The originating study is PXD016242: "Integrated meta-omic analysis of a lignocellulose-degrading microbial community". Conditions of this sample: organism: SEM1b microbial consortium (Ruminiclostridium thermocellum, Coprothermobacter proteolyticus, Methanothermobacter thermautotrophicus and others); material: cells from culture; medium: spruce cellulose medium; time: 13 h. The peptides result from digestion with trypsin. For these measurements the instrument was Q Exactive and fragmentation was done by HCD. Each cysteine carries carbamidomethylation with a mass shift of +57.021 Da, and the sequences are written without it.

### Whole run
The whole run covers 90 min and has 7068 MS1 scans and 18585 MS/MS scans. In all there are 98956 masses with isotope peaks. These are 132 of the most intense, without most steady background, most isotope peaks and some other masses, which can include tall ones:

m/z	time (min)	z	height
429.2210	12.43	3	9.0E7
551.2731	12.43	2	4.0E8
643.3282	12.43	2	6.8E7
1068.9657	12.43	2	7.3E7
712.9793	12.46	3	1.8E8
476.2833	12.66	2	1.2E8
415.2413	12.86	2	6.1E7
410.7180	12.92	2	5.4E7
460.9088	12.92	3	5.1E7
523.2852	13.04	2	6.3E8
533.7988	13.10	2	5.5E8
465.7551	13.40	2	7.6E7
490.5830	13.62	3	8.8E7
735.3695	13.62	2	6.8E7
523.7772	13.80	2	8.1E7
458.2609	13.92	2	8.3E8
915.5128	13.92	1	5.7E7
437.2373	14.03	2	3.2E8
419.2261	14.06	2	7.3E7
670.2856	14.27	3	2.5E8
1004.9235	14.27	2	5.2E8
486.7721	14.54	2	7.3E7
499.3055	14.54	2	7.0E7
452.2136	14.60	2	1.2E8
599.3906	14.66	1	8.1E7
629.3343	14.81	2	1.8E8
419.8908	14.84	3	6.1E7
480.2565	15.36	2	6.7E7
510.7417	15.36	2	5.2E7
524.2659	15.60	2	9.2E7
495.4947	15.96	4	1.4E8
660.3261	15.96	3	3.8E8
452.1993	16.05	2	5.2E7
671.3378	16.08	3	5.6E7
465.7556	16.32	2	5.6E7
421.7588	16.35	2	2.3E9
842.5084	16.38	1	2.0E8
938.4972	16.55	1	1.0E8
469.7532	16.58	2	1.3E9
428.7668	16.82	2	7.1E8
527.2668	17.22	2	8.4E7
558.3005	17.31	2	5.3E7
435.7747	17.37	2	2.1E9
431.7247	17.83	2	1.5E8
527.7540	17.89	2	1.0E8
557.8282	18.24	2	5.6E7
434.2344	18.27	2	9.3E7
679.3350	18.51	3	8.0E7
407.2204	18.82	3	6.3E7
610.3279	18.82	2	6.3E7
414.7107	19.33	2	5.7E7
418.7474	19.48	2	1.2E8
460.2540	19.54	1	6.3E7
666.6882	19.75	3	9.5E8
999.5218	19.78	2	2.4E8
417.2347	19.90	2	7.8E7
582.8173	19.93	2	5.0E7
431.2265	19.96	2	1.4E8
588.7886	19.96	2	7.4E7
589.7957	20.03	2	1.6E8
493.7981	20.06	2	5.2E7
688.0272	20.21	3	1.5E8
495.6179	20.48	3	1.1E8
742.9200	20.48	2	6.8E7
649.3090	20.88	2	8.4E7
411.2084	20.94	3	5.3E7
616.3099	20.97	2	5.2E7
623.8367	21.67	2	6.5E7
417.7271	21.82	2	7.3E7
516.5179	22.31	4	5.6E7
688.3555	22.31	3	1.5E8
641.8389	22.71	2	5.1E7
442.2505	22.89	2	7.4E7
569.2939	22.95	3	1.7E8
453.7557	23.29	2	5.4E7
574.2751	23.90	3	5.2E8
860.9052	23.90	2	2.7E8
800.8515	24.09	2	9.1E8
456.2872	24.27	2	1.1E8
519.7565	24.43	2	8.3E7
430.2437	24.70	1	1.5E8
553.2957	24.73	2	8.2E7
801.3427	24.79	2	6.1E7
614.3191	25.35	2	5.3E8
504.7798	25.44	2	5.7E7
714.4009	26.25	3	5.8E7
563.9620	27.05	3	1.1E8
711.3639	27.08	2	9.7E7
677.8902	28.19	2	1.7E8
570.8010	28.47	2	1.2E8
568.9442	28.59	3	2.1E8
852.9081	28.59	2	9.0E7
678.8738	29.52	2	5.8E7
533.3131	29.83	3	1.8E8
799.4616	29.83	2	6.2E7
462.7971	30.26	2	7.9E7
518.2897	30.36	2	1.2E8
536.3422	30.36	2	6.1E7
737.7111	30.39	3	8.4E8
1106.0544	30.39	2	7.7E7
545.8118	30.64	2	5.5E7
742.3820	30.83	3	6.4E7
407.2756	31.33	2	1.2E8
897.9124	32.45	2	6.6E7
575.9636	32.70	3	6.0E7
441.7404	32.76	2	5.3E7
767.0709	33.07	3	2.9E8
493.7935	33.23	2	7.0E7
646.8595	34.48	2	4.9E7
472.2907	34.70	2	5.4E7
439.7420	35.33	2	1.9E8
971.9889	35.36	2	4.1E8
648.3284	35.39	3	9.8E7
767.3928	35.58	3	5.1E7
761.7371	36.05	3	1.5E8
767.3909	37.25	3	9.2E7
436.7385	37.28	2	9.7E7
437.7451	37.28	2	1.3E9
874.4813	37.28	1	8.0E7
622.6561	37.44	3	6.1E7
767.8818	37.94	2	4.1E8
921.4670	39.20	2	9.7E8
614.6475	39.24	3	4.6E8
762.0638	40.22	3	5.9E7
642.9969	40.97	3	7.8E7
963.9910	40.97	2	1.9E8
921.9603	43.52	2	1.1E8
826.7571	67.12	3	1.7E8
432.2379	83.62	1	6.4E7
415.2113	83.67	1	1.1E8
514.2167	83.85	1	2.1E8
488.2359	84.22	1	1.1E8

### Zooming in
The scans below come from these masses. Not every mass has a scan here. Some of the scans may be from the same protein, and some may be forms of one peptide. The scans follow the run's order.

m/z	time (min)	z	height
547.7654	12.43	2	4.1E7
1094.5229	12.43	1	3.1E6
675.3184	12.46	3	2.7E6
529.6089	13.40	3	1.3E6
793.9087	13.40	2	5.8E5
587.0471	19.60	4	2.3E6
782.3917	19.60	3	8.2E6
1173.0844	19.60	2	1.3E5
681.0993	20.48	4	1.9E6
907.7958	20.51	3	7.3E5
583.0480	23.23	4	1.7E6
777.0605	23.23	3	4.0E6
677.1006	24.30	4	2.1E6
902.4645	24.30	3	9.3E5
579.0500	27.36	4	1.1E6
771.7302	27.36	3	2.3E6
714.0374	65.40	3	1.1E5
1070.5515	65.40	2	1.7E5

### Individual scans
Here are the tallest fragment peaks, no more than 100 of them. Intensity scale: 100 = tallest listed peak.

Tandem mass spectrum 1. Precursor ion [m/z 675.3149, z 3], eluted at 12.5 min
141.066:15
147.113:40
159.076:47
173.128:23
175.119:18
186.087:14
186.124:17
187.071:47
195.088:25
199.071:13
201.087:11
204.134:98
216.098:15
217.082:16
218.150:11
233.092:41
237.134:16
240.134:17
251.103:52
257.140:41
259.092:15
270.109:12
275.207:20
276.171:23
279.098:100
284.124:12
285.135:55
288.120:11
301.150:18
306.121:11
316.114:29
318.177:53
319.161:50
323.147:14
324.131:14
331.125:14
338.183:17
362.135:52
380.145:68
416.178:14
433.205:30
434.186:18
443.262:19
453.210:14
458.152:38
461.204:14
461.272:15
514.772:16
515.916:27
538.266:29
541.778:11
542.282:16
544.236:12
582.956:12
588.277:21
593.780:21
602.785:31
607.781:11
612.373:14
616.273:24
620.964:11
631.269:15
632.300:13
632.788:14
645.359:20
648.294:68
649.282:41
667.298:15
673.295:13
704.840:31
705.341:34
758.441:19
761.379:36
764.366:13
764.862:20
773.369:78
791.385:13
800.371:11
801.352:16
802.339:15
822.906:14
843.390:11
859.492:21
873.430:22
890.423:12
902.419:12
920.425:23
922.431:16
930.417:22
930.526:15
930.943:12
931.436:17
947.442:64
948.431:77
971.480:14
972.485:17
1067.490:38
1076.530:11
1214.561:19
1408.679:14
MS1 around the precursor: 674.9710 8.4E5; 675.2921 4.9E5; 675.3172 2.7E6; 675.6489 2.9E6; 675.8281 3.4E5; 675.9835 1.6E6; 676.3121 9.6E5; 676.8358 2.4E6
Putative peptide: YDTVHGQ[+0.9840]FKGEISQDNGK
Conf.: 75%
Other candidates: something else (25%)
What each peak is:
  147.11 y1
  204.13 y2
  318.18 y3
  433.21 y4
  648.29 y6
  761.38 y7
  890.42 y8
  947.44 y9
  1408.68 y13
  704.84 y13++
  773.37 y14++
  822.91 y15++
  873.43 y16++
  930.94 y17++
  620.96 y17+++
  279.10 b2
  380.15 b3
  616.27 b5
  673.30 b6
  802.34 b7
  186.12 y2-H2O
  301.15 y3-NH3
  416.18 y4-NH3
  544.24 y5-NH3
  631.27 y6-NH3
  930.42 y9-NH3
  764.37 y14-H2O++
  764.86 y14-NH3++
  922.43 y17-NH3++
  362.14 b3-H2O
  461.20 b4-H2O
  251.10 a2
  588.28 a5
  159.08 int. GQ[+0.9840]-CO
  187.07 int. GQ[+0.9840]
  195.09 int. HG
  199.07 int. DT-H2O
  216.10 int. SQ
  217.08 int. DT
  237.13 int. VH
  276.17 int. FK
  324.13 int. HGQ[+0.9840]
  331.13 int. SQD
  338.18 int. TVH
  453.21 int. DTVH
  705.34 y13++ isotope
  931.44 y17++ isotope

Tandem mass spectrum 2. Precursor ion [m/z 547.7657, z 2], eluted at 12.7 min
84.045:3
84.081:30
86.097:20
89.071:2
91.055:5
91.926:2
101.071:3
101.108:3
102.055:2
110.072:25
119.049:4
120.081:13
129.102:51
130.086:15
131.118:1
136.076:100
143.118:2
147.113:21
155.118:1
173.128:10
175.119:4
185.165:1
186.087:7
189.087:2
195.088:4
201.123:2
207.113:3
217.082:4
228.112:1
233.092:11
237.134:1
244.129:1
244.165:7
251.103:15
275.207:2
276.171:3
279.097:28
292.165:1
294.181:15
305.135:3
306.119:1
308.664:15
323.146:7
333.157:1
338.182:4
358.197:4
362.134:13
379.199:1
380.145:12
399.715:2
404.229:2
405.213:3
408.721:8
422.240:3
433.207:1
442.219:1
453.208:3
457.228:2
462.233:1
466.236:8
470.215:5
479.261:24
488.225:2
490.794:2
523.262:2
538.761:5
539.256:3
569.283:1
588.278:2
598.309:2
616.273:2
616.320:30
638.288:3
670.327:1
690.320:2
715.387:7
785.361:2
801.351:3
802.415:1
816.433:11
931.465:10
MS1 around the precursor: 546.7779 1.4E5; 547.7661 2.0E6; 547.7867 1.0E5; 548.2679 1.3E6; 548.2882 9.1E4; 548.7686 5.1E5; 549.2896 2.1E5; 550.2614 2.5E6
Putative peptide: YDTVHGQFK
Conf.: 99%
What each peak is:
  147.11 y1
  294.18 y2
  422.24 y3
  479.26 y4
  616.32 y5
  308.66 y5++
  715.39 y6
  358.20 y6++
  816.43 y7
  408.72 y7++
  931.47 y8
  466.24 y8++
  279.10 b2
  380.15 b3
  616.27 b5
  801.35 b7
  129.10 y1-H2O
  130.09 y1-NH3
  276.17 y2-H2O
  404.23 y3-H2O
  405.21 y3-NH3
  462.23 y4-NH3
  399.72 y7-H2O++
  457.23 y8-H2O++
  362.13 b3-H2O
  251.10 a2
  588.28 a5
  538.76 parent-H2O++
  539.26 parent-NH3++
  173.13 int. TV-CO
  186.09 int. GQ
  189.09 int. DT-CO
  195.09 int. HG
  201.12 int. TV
  217.08 int. DT
  237.13 int. VH
  323.15 int. HGQ
  333.16 int. GQF
  338.18 int. TVH
  453.21 int. DTVH
  470.22 int. HGQF
  84.05 immonium Q-NH3
  84.08 immonium K-NH3
  101.07 immonium Q
  101.11 immonium K
  110.07 immonium H
  120.08 immonium F
  136.08 immonium Y

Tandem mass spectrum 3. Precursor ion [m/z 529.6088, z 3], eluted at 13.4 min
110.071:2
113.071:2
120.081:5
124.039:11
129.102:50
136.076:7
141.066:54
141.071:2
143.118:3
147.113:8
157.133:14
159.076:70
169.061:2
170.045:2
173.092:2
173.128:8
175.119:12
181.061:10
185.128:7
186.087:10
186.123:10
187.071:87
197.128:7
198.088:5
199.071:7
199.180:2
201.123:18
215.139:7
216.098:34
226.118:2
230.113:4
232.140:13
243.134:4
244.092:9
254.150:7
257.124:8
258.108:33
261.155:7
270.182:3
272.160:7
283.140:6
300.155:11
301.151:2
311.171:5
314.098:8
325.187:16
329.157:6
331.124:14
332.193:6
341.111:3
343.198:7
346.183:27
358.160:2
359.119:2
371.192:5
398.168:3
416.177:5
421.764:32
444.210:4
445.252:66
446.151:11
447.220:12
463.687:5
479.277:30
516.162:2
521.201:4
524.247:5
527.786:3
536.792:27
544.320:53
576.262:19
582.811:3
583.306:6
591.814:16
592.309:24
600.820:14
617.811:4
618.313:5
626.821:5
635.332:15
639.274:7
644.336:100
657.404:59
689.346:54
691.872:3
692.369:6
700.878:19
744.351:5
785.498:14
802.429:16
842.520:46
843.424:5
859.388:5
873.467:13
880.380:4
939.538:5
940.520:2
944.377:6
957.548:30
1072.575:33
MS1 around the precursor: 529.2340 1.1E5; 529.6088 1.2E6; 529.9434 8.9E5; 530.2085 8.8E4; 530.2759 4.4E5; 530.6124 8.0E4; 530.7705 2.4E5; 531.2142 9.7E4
Putative peptide: GEISQDN[+0.9840]GKLVVNGR
Conf.: 99%
What each peak is:
  175.12 y1
  232.14 y2
  346.18 y3
  445.25 y4
  544.32 y5
  657.40 y6
  785.50 y7
  842.52 y8
  421.76 y8++
  957.55 y9
  479.28 y9++
  1072.58 y10
  536.79 y10++
  600.82 y11++
  644.34 y12++
  700.88 y13++
  187.07 b2
  300.16 b3
  329.16 y3-NH3
  940.52 y9-NH3
  527.79 y10-H2O++
  591.81 y11-H2O++
  592.31 y11-NH3++
  635.33 y12-H2O++
  691.87 y13-H2O++
  692.37 y13-NH3++
  169.06 b2-H2O
  159.08 a2
  272.16 a3
  173.13 int. IS-CO
  186.12 int. GK
  198.09 int. SQ-H2O
  201.12 int. IS
  215.14 int. EI-CO
  216.10 int. SQ
  243.13 int. EI
  244.09 int. QD
  301.15 int. N[+0.9840]GK
  331.12 int. SQD
  359.12 int. QDN[+0.9840]
  416.18 int. DN[+0.9840]GK
  444.21 int. ISQD
  446.15 int. SQDN[+0.9840]

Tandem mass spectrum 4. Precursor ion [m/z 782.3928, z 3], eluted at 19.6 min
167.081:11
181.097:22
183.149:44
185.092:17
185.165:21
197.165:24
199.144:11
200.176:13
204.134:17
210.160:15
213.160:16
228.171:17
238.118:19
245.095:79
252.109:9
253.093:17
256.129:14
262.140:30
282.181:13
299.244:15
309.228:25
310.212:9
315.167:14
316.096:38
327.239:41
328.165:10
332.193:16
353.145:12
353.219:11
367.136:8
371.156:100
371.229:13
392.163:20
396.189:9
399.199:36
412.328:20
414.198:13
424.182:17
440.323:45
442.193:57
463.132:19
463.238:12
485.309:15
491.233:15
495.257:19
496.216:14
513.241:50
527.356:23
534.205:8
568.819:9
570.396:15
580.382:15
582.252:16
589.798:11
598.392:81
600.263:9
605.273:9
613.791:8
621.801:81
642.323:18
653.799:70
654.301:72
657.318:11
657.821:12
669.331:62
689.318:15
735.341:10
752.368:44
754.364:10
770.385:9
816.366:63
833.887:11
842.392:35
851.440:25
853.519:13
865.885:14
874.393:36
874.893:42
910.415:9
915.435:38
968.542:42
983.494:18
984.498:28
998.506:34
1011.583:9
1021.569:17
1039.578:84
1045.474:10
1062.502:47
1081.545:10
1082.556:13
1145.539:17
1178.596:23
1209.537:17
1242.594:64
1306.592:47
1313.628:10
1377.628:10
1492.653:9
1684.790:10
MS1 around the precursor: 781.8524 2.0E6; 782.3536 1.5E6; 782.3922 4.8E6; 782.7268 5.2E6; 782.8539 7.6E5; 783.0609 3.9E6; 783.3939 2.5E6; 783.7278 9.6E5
Putative peptide: KVVISAPSADAPM[+15.9949]FVM[+15.9949]GVNHDK
Conf.: 99%
What each peak is:
  262.14 y2
  399.20 y3
  513.24 y4
  669.33 y6
  816.37 y7
  915.44 y8
  1062.50 y9
  1209.54 y10
  605.27 y10++
  1306.59 y11
  653.80 y11++
  1377.63 y12
  689.32 y12++
  1492.65 y13
  874.39 y16++
  228.17 b2
  327.24 b3
  440.32 b4
  527.36 b5
  598.39 b6
  853.52 b9
  968.54 b10
  1039.58 b11
  568.82 b12++
  496.22 y4-NH3
  752.37 y7-CH4SO
  851.44 y8-CH4SO
  998.51 y9-CH4SO
  1045.47 y9-NH3
  1145.54 y10-CH4SO
  1242.59 y11-CH4SO
  621.80 y11-CH4SO++
  1313.63 y12-CH4SO
  657.32 y12-CH4SO++
  842.39 y16-CH4SO++
  865.89 y16-NH3++
  210.16 b2-H2O
  309.23 b3-H2O
  310.21 b3-NH3
  580.38 b6-H2O
  1021.57 b11-H2O
  200.18 a2
  299.24 a3
  412.33 a4
  570.40 a6
  1011.58 a11
  167.08 int. PS-H2O
  185.09 int. PS
  185.17 int. VI-CO
  199.14 int. VV
  213.16 int. VI
  238.12 int. SAP-H2O
  245.10 int. PM[+15.9949]
  252.11 int. NH
  253.09 int. HD
  256.13 int. SAP
  367.14 int. NHD
  371.16 int. PSAD
  371.23 int. VISA
  392.16 int. PM[+15.9949]F
  442.19 int. PSADA
  491.23 int. PM[+15.9949]FV
  654.30 y11++ isotope
  657.82 y12-CH4SO++ isotope
  874.89 y16++ isotope
Looks chimeric with: EGM[+15.9949]M[+15.9949]VNVQFYQGK (2+, m/z 781.85): y2 204.13, y3 332.19, y4 495.26, y5 642.32, y6 770.39, y8 983.49, y9 1082.56

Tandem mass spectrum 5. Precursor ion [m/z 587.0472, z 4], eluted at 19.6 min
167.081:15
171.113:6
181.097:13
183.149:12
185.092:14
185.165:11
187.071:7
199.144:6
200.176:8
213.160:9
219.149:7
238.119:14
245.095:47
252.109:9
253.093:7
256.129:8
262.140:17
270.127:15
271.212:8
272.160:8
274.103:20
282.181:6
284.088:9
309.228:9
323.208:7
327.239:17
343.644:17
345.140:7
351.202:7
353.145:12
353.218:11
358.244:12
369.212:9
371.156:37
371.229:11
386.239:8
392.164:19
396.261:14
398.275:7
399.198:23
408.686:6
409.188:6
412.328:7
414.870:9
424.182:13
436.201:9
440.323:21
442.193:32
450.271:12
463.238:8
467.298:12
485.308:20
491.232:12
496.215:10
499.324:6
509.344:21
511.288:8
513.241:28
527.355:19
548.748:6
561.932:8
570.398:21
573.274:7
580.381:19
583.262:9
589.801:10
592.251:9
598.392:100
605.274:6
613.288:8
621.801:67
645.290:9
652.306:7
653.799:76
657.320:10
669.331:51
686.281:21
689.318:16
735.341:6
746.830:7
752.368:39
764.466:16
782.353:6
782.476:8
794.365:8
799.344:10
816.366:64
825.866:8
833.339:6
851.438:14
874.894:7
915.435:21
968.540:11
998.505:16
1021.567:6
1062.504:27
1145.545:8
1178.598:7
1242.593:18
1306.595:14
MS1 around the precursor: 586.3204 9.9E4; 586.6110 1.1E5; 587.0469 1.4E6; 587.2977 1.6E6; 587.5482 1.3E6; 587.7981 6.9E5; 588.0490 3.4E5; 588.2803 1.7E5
Same neutral mass as scan 4, in a different charge state and at about the same time. Shared peaks include scan 4's y6, y7, y8, y9, y10++, y11, y11++ and y12++.
Putative peptide: KVVISAPSADAPM[+15.9949]FVM[+15.9949]GVNHDK
Conf.: 99%
What each peak is:
  262.14 y2
  399.20 y3
  513.24 y4
  669.33 y6
  816.37 y7
  408.69 y7++
  915.44 y8
  1062.50 y9
  605.27 y10++
  1306.60 y11
  653.80 y11++
  436.20 y11+++
  689.32 y12++
  746.83 y13++
  782.35 y14++
  825.87 y15++
  583.26 y16+++
  327.24 b3
  440.32 b4
  527.36 b5
  598.39 b6
  782.48 b8
  968.54 b10
  496.22 y4-NH3
  652.31 y6-NH3
  752.37 y7-CH4SO
  799.34 y7-NH3
  851.44 y8-CH4SO
  998.51 y9-CH4SO
  1145.55 y10-CH4SO
  573.27 y10-CH4SO++
  1242.59 y11-CH4SO
  621.80 y11-CH4SO++
  645.29 y11-NH3++
  657.32 y12-CH4SO++
  309.23 b3-H2O
  509.34 b5-H2O
  580.38 b6-H2O
  764.47 b8-H2O
  1021.57 b11-H2O
  511.29 b11-H2O++
  200.18 a2
  412.33 a4
  570.40 a6
  167.08 int. PS-H2O
  185.09 int. PS
  185.17 int. VI-CO
  187.07 int. AD
  199.14 int. VV
  213.16 int. VI
  238.12 int. SAP-H2O
  245.10 int. PM[+15.9949]
  252.11 int. NH
  253.09 int. HD
  256.13 int. SAP
  272.16 int. ISA
  274.10 int. SAD
  345.14 int. SADA
  369.21 int. ISAP
  371.16 int. PSAD
  371.23 int. VISA
  392.16 int. PM[+15.9949]F
  442.19 int. PSADA
  491.23 int. PM[+15.9949]FV
  409.19 y7++ isotope

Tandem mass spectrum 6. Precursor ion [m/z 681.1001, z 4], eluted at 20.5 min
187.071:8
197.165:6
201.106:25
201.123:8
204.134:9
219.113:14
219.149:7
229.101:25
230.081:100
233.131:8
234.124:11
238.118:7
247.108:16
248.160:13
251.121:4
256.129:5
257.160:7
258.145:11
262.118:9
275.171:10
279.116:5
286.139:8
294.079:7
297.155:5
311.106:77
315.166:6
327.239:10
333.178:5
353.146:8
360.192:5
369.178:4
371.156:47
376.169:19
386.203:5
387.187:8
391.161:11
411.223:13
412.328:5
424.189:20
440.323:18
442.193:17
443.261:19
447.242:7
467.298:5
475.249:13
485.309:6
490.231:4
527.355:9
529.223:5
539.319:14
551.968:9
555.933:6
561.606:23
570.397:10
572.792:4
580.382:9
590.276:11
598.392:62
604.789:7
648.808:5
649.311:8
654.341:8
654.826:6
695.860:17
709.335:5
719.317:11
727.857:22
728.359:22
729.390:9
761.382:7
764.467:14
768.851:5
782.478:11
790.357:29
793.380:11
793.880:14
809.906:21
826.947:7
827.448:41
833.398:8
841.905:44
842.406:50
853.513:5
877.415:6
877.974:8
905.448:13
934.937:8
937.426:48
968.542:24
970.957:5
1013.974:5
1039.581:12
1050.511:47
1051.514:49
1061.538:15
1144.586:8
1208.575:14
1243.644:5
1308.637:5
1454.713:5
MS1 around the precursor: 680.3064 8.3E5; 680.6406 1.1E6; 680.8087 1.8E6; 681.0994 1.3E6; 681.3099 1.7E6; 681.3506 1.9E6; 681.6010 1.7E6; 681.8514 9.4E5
Compared with scan 5, this peptide measures about 376.21 Da heavier. Recurring here: that scan's b3, b4, b5, b6, b8 and b10. Shifted by that mass, divided by the ion's charge: scan 5's y10++ to 793.38 (y13++ here), y11++ to 841.91 (y14++ here), y11+++ to 561.61 (y14+++ here), y12++ to 877.42 (y15++ here), y13++ to 934.94 (y16++ here).
Putative peptide: KVVISAPSADAPMFVM[+15.9949]GVNHDKYTK
Conf.: 99%
What each peak is:
  248.16 y2
  411.22 y3
  539.32 y4
  654.34 y5
  905.45 y7
  1061.54 y9
  1208.58 y10
  604.79 y10++
  1454.71 y12
  727.86 y12++
  793.38 y13++
  841.91 y14++
  561.61 y14+++
  877.42 y15++
  934.94 y16++
  1013.97 y18++
  327.24 b3
  440.32 b4
  527.36 b5
  598.39 b6
  782.48 b8
  853.51 b9
  968.54 b10
  1039.58 b11
  728.36 b21+++
  572.79 y10-CH4SO++
  1243.64 y11-CH4SO
  695.86 y12-CH4SO++
  761.38 y13-CH4SO++
  809.91 y14-CH4SO++
  833.40 y14-NH3++
  580.38 b6-H2O
  764.47 b8-H2O
  412.33 a4
  570.40 a6
  238.12 int. SAP-H2O
  256.13 int. SAP
  371.16 int. PSAD
  376.17 int. PMF
  442.19 int. PSADA
  793.88 y13++ isotope
  842.41 y14++ isotope
Looks chimeric with: YM[+15.9949]IFAEDAEQK (2+, m/z 680.81): y2 275.17, b2 311.11, b3 424.19, y4 475.25, y5 590.28, y6 719.32, y7 790.36, y8 937.43, y9 1050.51

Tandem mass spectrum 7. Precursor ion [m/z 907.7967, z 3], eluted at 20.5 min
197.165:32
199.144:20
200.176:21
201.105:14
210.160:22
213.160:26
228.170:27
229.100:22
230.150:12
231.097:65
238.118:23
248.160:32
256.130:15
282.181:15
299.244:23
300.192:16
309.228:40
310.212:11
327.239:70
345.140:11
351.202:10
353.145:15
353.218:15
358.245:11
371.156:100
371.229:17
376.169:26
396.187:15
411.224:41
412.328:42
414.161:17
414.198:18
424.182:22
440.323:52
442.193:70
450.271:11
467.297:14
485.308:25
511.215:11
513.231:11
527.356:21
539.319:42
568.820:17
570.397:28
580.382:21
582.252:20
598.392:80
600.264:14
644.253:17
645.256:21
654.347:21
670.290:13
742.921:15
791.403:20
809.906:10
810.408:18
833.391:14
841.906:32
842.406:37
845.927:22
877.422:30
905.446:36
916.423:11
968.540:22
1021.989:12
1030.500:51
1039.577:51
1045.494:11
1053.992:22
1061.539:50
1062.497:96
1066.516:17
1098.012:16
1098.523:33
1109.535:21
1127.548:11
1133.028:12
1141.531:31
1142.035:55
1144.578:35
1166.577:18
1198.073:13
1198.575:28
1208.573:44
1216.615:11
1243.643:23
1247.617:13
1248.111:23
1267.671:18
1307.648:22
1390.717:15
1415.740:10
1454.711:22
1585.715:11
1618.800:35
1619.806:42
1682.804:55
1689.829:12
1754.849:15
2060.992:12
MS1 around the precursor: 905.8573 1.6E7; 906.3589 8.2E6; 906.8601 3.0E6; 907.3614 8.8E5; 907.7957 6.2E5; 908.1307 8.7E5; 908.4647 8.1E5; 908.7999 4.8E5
The same neutral mass as scan 6, at another charge and at about the same time. Shared peaks include scan 6's y4, y5, y7, y9, y10, y12, y14++ and y15++.
Putative peptide: KVVISAPSADAPMFVM[+15.9949]GVNHDKYTK
Conf.: 99%
What each peak is:
  248.16 y2
  411.22 y3
  539.32 y4
  654.35 y5
  791.40 y6
  905.45 y7
  1061.54 y9
  1208.57 y10
  1307.65 y11
  1454.71 y12
  1682.80 y14
  841.91 y14++
  877.42 y15++
  1062.50 y19++
  1098.01 y20++
  1141.53 y21++
  1198.07 y22++
  1247.62 y23++
  228.17 b2
  327.24 b3
  440.32 b4
  527.36 b5
  598.39 b6
  968.54 b10
  1039.58 b11
  568.82 b12++
  1267.67 b13
  230.15 y2-H2O
  1144.58 y10-CH4SO
  1243.64 y11-CH4SO
  1390.72 y12-CH4SO
  1618.80 y14-CH4SO
  809.91 y14-CH4SO++
  833.39 y14-NH3++
  1030.50 y19-CH4SO++
  1053.99 y19-NH3++
  1109.54 y21-CH4SO++
  1133.03 y21-NH3++
  210.16 b2-H2O
  309.23 b3-H2O
  310.21 b3-NH3
  580.38 b6-H2O
  200.18 a2
  299.24 a3
  412.33 a4
  570.40 a6
  199.14 int. VV
  201.11 int. PM-CO
  213.16 int. VI
  229.10 int. PM
  238.12 int. SAP-H2O
  256.13 int. SAP
  282.18 int. VIS-H2O
  300.19 int. VIS
  345.14 int. SADA
  371.16 int. PSAD
  371.23 int. VISA
  376.17 int. PMF
  442.19 int. PSADA
  810.41 y14-CH4SO++ isotope
  842.41 y14++ isotope
  1098.52 y20++ isotope
  1142.04 y21++ isotope
  1198.58 y22++ isotope
  1248.11 y23++ isotope
  1619.81 y14-CH4SO isotope

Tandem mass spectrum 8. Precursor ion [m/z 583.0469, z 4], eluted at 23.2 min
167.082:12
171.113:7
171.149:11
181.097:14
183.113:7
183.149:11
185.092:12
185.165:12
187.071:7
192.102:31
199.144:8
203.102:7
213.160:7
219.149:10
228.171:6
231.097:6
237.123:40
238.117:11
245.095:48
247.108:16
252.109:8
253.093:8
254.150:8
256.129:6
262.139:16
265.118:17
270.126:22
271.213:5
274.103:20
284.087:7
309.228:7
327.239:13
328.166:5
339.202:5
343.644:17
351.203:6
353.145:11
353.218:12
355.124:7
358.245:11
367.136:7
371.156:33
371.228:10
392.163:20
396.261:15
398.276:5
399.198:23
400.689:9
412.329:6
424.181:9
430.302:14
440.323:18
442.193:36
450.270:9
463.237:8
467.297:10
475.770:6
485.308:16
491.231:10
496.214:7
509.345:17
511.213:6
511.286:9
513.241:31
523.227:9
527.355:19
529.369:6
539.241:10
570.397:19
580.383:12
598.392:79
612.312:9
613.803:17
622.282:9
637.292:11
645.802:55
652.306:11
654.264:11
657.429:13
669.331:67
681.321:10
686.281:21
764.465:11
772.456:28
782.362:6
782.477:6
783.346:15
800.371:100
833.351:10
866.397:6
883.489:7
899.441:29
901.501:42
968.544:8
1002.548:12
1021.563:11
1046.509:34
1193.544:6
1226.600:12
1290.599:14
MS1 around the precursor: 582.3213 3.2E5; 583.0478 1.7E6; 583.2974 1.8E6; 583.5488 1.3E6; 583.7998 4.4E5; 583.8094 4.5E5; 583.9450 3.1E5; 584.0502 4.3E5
Against scan 4, the neutral mass is about 16.00 Da lighter. Recurring here: scan 4's b4, b5, b6, b10, y2, y3, y4 and y6. Moved by the same mass: scan 4's y7 to 800.37, y8 to 899.44, y9 to 1046.51, y10 to 1193.54, y11 to 1290.60.
Putative peptide: KVVISAPSADAPM[+15.9949]FVMGVNHDK
Conf.: 99%
What each peak is:
  262.14 y2
  399.20 y3
  513.24 y4
  612.31 y5
  669.33 y6
  800.37 y7
  400.69 y7++
  899.44 y8
  1046.51 y9
  1193.54 y10
  1290.60 y11
  645.80 y11++
  681.32 y12++
  866.40 y16++
  228.17 b2
  327.24 b3
  440.32 b4
  527.36 b5
  598.39 b6
  782.48 b8
  968.54 b10
  496.21 y4-NH3
  652.31 y6-NH3
  782.36 y7-H2O
  783.35 y7-NH3
  1226.60 y11-CH4SO
  613.80 y11-CH4SO++
  637.29 y11-NH3++
  309.23 b3-H2O
  509.35 b5-H2O
  580.38 b6-H2O
  764.47 b8-H2O
  475.77 b10-H2O++
  1021.56 b11-H2O
  511.29 b11-H2O++
  412.33 a4
  570.40 a6
  167.08 int. PS-H2O
  171.15 int. VV-CO
  185.09 int. PS
  185.17 int. VI-CO
  187.07 int. AD
  199.14 int. VV
  213.16 int. VI
  238.12 int. SAP-H2O
  245.10 int. PM[+15.9949]
  252.11 int. NH
  253.09 int. HD
  256.13 int. SAP
  274.10 int. SAD
  367.14 int. NHD
  371.16 int. PSAD
  371.23 int. VISA
  392.16 int. PM[+15.9949]F
  442.19 int. PSADA
  491.23 int. PM[+15.9949]FV

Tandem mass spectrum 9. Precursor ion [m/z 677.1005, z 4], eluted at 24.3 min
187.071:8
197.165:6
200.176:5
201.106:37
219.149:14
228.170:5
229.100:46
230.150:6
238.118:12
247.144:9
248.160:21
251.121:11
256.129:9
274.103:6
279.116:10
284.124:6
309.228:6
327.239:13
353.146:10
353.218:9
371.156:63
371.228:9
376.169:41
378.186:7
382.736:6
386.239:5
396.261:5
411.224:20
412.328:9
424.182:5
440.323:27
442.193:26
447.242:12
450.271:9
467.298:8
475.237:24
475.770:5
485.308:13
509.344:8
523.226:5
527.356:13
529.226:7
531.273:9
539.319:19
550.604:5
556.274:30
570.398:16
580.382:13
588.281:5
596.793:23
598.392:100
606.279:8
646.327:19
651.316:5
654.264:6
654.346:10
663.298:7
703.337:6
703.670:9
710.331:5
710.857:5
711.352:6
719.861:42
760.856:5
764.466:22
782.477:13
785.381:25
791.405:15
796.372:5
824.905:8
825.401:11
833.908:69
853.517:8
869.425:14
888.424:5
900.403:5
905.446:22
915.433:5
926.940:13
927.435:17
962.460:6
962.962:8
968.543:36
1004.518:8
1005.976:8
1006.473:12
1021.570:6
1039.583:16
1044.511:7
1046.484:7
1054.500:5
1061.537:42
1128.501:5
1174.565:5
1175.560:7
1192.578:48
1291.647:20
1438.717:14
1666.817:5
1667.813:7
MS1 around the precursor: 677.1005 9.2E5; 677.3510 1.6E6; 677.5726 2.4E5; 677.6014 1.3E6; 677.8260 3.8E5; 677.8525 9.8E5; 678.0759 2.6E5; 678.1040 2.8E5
Compared with scan 7, this peptide measures about 16.00 Da lighter. Shared peaks include that scan's b11, y2, y3, y4, y5, y6, y7 and y9. Shifted by that mass, divided by the ion's charge: scan 7's y10 to 1192.58, y11 to 1291.65, y12 to 1438.72, y14 to 1666.82, y14++ to 833.91.
Putative peptide: KVVISAPSADAPMFVMGVNHDKYTK
Conf.: 99%
What each peak is:
  248.16 y2
  411.22 y3
  539.32 y4
  654.35 y5
  791.41 y6
  905.45 y7
  1004.52 y8
  1061.54 y9
  531.27 y9++
  1192.58 y10
  596.79 y10++
  1291.65 y11
  646.33 y11++
  1438.72 y12
  719.86 y12++
  785.38 y13++
  1666.82 y14
  833.91 y14++
  556.27 y14+++
  869.43 y15++
  926.94 y16++
  962.46 y17++
  1005.98 y18++
  1054.50 y19++
  703.34 y19+++
  228.17 b2
  327.24 b3
  440.32 b4
  527.36 b5
  598.39 b6
  782.48 b8
  853.52 b9
  968.54 b10
  1039.58 b11
  230.15 y2-H2O
  888.42 y7-NH3
  1044.51 y9-NH3
  1174.57 y10-H2O
  1175.56 y10-NH3
  588.28 y10-NH3++
  710.86 y12-H2O++
  711.35 y12-NH3++
  824.91 y14-H2O++
  825.40 y14-NH3++
  309.23 b3-H2O
  509.34 b5-H2O
  580.38 b6-H2O
  764.47 b8-H2O
  382.74 b8-H2O++
  475.77 b10-H2O++
  1021.57 b11-H2O
  200.18 a2
  412.33 a4
  570.40 a6
  187.07 int. AD
  201.11 int. PM-CO
  219.15 int. FV-CO
  229.10 int. PM
  238.12 int. SAP-H2O
  247.14 int. FV
  251.12 int. MF-CO
  256.13 int. SAP
  274.10 int. SAD
  279.12 int. MF
  284.12 int. DAP
  371.16 int. PSAD
  371.23 int. VISA
  376.17 int. PMF
  378.19 int. MFV
  442.19 int. PSADA
  475.24 int. PMFV
  606.28 int. PMFVM
  663.30 int. PMFVMG
  703.67 y19+++ isotope
  927.44 y16++ isotope
  962.96 y17++ isotope
  1006.47 y18++ isotope
  1667.81 y14 isotope

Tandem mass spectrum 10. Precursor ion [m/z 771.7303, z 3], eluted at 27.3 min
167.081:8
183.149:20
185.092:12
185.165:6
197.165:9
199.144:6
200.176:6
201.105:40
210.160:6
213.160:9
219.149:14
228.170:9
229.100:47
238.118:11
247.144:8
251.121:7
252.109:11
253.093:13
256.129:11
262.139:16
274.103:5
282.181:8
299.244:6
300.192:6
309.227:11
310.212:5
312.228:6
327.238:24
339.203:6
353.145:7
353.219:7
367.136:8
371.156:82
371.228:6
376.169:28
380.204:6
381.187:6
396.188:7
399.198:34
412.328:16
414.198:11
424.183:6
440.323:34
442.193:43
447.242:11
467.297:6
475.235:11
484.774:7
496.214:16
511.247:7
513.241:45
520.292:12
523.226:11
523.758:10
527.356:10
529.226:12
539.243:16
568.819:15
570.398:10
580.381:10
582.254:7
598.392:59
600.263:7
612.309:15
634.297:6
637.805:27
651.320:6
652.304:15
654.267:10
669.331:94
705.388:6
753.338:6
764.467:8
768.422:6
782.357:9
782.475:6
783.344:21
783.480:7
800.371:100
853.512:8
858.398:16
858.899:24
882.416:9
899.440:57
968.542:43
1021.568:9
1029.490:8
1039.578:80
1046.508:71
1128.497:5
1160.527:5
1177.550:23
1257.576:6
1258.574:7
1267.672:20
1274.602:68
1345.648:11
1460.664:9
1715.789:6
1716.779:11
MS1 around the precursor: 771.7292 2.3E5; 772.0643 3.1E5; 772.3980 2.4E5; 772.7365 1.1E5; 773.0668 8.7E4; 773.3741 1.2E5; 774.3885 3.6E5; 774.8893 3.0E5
Relative to scan 8, this peptide measures about 15.99 Da lighter. Shared peaks include that scan's y2, y3, y4, y5, y6, y7, y8 and y9. Shifted by that mass, divided by the ion's charge: that scan's y10 to 1177.55, y11 to 1274.60, y11++ to 637.81, y16++ to 858.40.
Putative peptide: KVVISAPSADAPMFVMGVNHDK
Conf.: 99%
What each peak is:
  262.14 y2
  399.20 y3
  513.24 y4
  612.31 y5
  669.33 y6
  800.37 y7
  899.44 y8
  1046.51 y9
  523.76 y9++
  1177.55 y10
  1274.60 y11
  637.81 y11++
  1345.65 y12
  1460.66 y13
  1715.79 y16
  858.40 y16++
  228.17 b2
  327.24 b3
  440.32 b4
  527.36 b5
  598.39 b6
  782.48 b8
  853.51 b9
  968.54 b10
  484.77 b10++
  1039.58 b11
  520.29 b11++
  568.82 b12++
  1267.67 b13
  381.19 y3-H2O
  496.21 y4-NH3
  651.32 y6-H2O
  652.30 y6-NH3
  782.36 y7-H2O
  783.34 y7-NH3
  882.42 y8-NH3
  1029.49 y9-NH3
  1160.53 y10-NH3
  1257.58 y11-NH3
  210.16 b2-H2O
  309.23 b3-H2O
  310.21 b3-NH3
  580.38 b6-H2O
  764.47 b8-H2O
  1021.57 b11-H2O
  200.18 a2
  299.24 a3
  412.33 a4
  570.40 a6
  167.08 int. PS-H2O
  185.09 int. PS
  185.17 int. VI-CO
  199.14 int. VV
  201.11 int. PM-CO
  213.16 int. VI
  219.15 int. FV-CO
  229.10 int. PM
  238.12 int. SAP-H2O
  247.14 int. FV
  252.11 int. NH
  253.09 int. HD
  256.13 int. SAP
  274.10 int. SAD
  282.18 int. VIS-H2O
  300.19 int. VIS
  312.23 int. VVI
  367.14 int. NHD
  371.16 int. PSAD
  371.23 int. VISA
  376.17 int. PMF
  442.19 int. PSADA
  475.24 int. PMFV
  539.24 int. PSADAP
  858.90 y16++ isotope
  1258.57 y11-NH3 isotope
  1716.78 y16 isotope

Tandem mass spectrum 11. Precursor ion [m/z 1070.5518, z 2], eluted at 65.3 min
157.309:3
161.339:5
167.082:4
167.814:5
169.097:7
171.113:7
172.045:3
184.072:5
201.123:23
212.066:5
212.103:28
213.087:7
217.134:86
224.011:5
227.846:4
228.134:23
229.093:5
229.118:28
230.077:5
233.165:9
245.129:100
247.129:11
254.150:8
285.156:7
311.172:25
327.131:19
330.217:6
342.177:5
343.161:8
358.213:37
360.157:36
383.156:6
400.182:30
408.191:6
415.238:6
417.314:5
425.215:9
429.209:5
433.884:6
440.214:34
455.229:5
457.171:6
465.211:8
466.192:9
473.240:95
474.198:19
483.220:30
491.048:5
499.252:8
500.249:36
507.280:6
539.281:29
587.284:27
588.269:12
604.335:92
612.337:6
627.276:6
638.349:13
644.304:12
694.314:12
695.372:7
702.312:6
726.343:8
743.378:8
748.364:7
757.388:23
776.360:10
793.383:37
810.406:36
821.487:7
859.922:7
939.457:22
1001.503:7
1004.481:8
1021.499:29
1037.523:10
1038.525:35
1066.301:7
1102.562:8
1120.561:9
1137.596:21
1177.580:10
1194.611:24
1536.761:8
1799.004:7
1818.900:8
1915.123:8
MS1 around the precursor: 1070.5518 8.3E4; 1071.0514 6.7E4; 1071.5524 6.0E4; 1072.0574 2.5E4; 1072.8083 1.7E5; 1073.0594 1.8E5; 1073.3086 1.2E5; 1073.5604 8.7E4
Putative peptide: ASLNNPNVEVVGINDPFIDL
Conf.: 90%
What each peak is:
  247.13 y2
  507.28 y4
  604.34 y5
  1102.56 y10
  500.25 b5
  810.41 b8
  939.46 b9
  1038.53 b10
  1137.60 b11
  1194.61 b12
  1536.76 b15
  229.12 y2-H2O
  254.15 b3-H2O
  483.22 b5-NH3
  694.31 b7-NH3
  793.38 b8-NH3
  1021.50 b10-NH3
  1120.56 b11-NH3
  1177.58 b12-NH3
  285.16 int. GIN
  311.17 int. PNV
  327.13 int. NDP
  342.18 int. LNN
  343.16 int. NVE
  358.21 int. PFI
  360.16 int. DPF
  400.18 int. GIND
  425.22 int. NPNV
  429.21 int. SLNN
  440.21 int. PNVE
  473.24 int. DPFI
  474.20 int. NDPF
  539.28 int. PNVEV
  638.35 int. PNVEVV

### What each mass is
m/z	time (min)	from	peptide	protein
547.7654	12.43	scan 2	YDTVHGQFK	Glyceraldehyde-3-phosphate dehydrogenase (A3DBP9)
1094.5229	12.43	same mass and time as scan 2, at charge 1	YDTVHGQFK	Glyceraldehyde-3-phosphate dehydrogenase (A3DBP9)
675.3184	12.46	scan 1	YDTVHGQ[+0.9840]FKGEISQDNGK (uncertain)	Glyceraldehyde-3-phosphate dehydrogenase (A3DBP9), if the peptide is right
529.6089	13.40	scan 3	GEISQDN[+0.9840]GKLVVNGR	Glyceraldehyde-3-phosphate dehydrogenase (A3DBP9)
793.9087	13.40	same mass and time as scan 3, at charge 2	GEISQDN[+0.9840]GKLVVNGR	Glyceraldehyde-3-phosphate dehydrogenase (A3DBP9)
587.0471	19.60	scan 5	KVVISAPSADAPM[+15.9949]FVM[+15.9949]GVNHDK	Glyceraldehyde-3-phosphate dehydrogenase (A3DBP9)
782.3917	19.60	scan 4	KVVISAPSADAPM[+15.9949]FVM[+15.9949]GVNHDK	Glyceraldehyde-3-phosphate dehydrogenase (A3DBP9)
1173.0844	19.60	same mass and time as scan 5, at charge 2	KVVISAPSADAPM[+15.9949]FVM[+15.9949]GVNHDK	Glyceraldehyde-3-phosphate dehydrogenase (A3DBP9)
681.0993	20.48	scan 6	KVVISAPSADAPMFVM[+15.9949]GVNHDKYTK	Glyceraldehyde-3-phosphate dehydrogenase (A3DBP9)
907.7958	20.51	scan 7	KVVISAPSADAPMFVM[+15.9949]GVNHDKYTK	Glyceraldehyde-3-phosphate dehydrogenase (A3DBP9)
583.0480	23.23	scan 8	KVVISAPSADAPM[+15.9949]FVMGVNHDK	Glyceraldehyde-3-phosphate dehydrogenase (A3DBP9)
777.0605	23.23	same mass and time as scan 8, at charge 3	KVVISAPSADAPM[+15.9949]FVMGVNHDK	Glyceraldehyde-3-phosphate dehydrogenase (A3DBP9)
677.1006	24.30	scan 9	KVVISAPSADAPMFVMGVNHDKYTK	Glyceraldehyde-3-phosphate dehydrogenase (A3DBP9)
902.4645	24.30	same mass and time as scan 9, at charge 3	KVVISAPSADAPMFVMGVNHDKYTK	Glyceraldehyde-3-phosphate dehydrogenase (A3DBP9)
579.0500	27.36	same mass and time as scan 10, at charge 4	KVVISAPSADAPMFVMGVNHDK	Glyceraldehyde-3-phosphate dehydrogenase (A3DBP9)
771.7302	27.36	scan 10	KVVISAPSADAPMFVMGVNHDK	Glyceraldehyde-3-phosphate dehydrogenase (A3DBP9)
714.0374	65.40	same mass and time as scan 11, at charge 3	ASLNNPNVEVVGINDPFIDL	Glyceraldehyde-3-phosphate dehydrogenase (A3DBP9)
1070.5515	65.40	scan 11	ASLNNPNVEVVGINDPFIDL	Glyceraldehyde-3-phosphate dehydrogenase (A3DBP9)

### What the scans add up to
- Scans 2, 3, 4, 5, 6, 7, 8, 9, 10 and 11: 5 peptides of Glyceraldehyde-3-phosphate dehydrogenase (Cthe_0137, A3DBP9, Acetivibrio thermocellus). These scans cover residues 20-39, 48-71 and 117-141 of its 336 residues. Scan 1 may belong here too.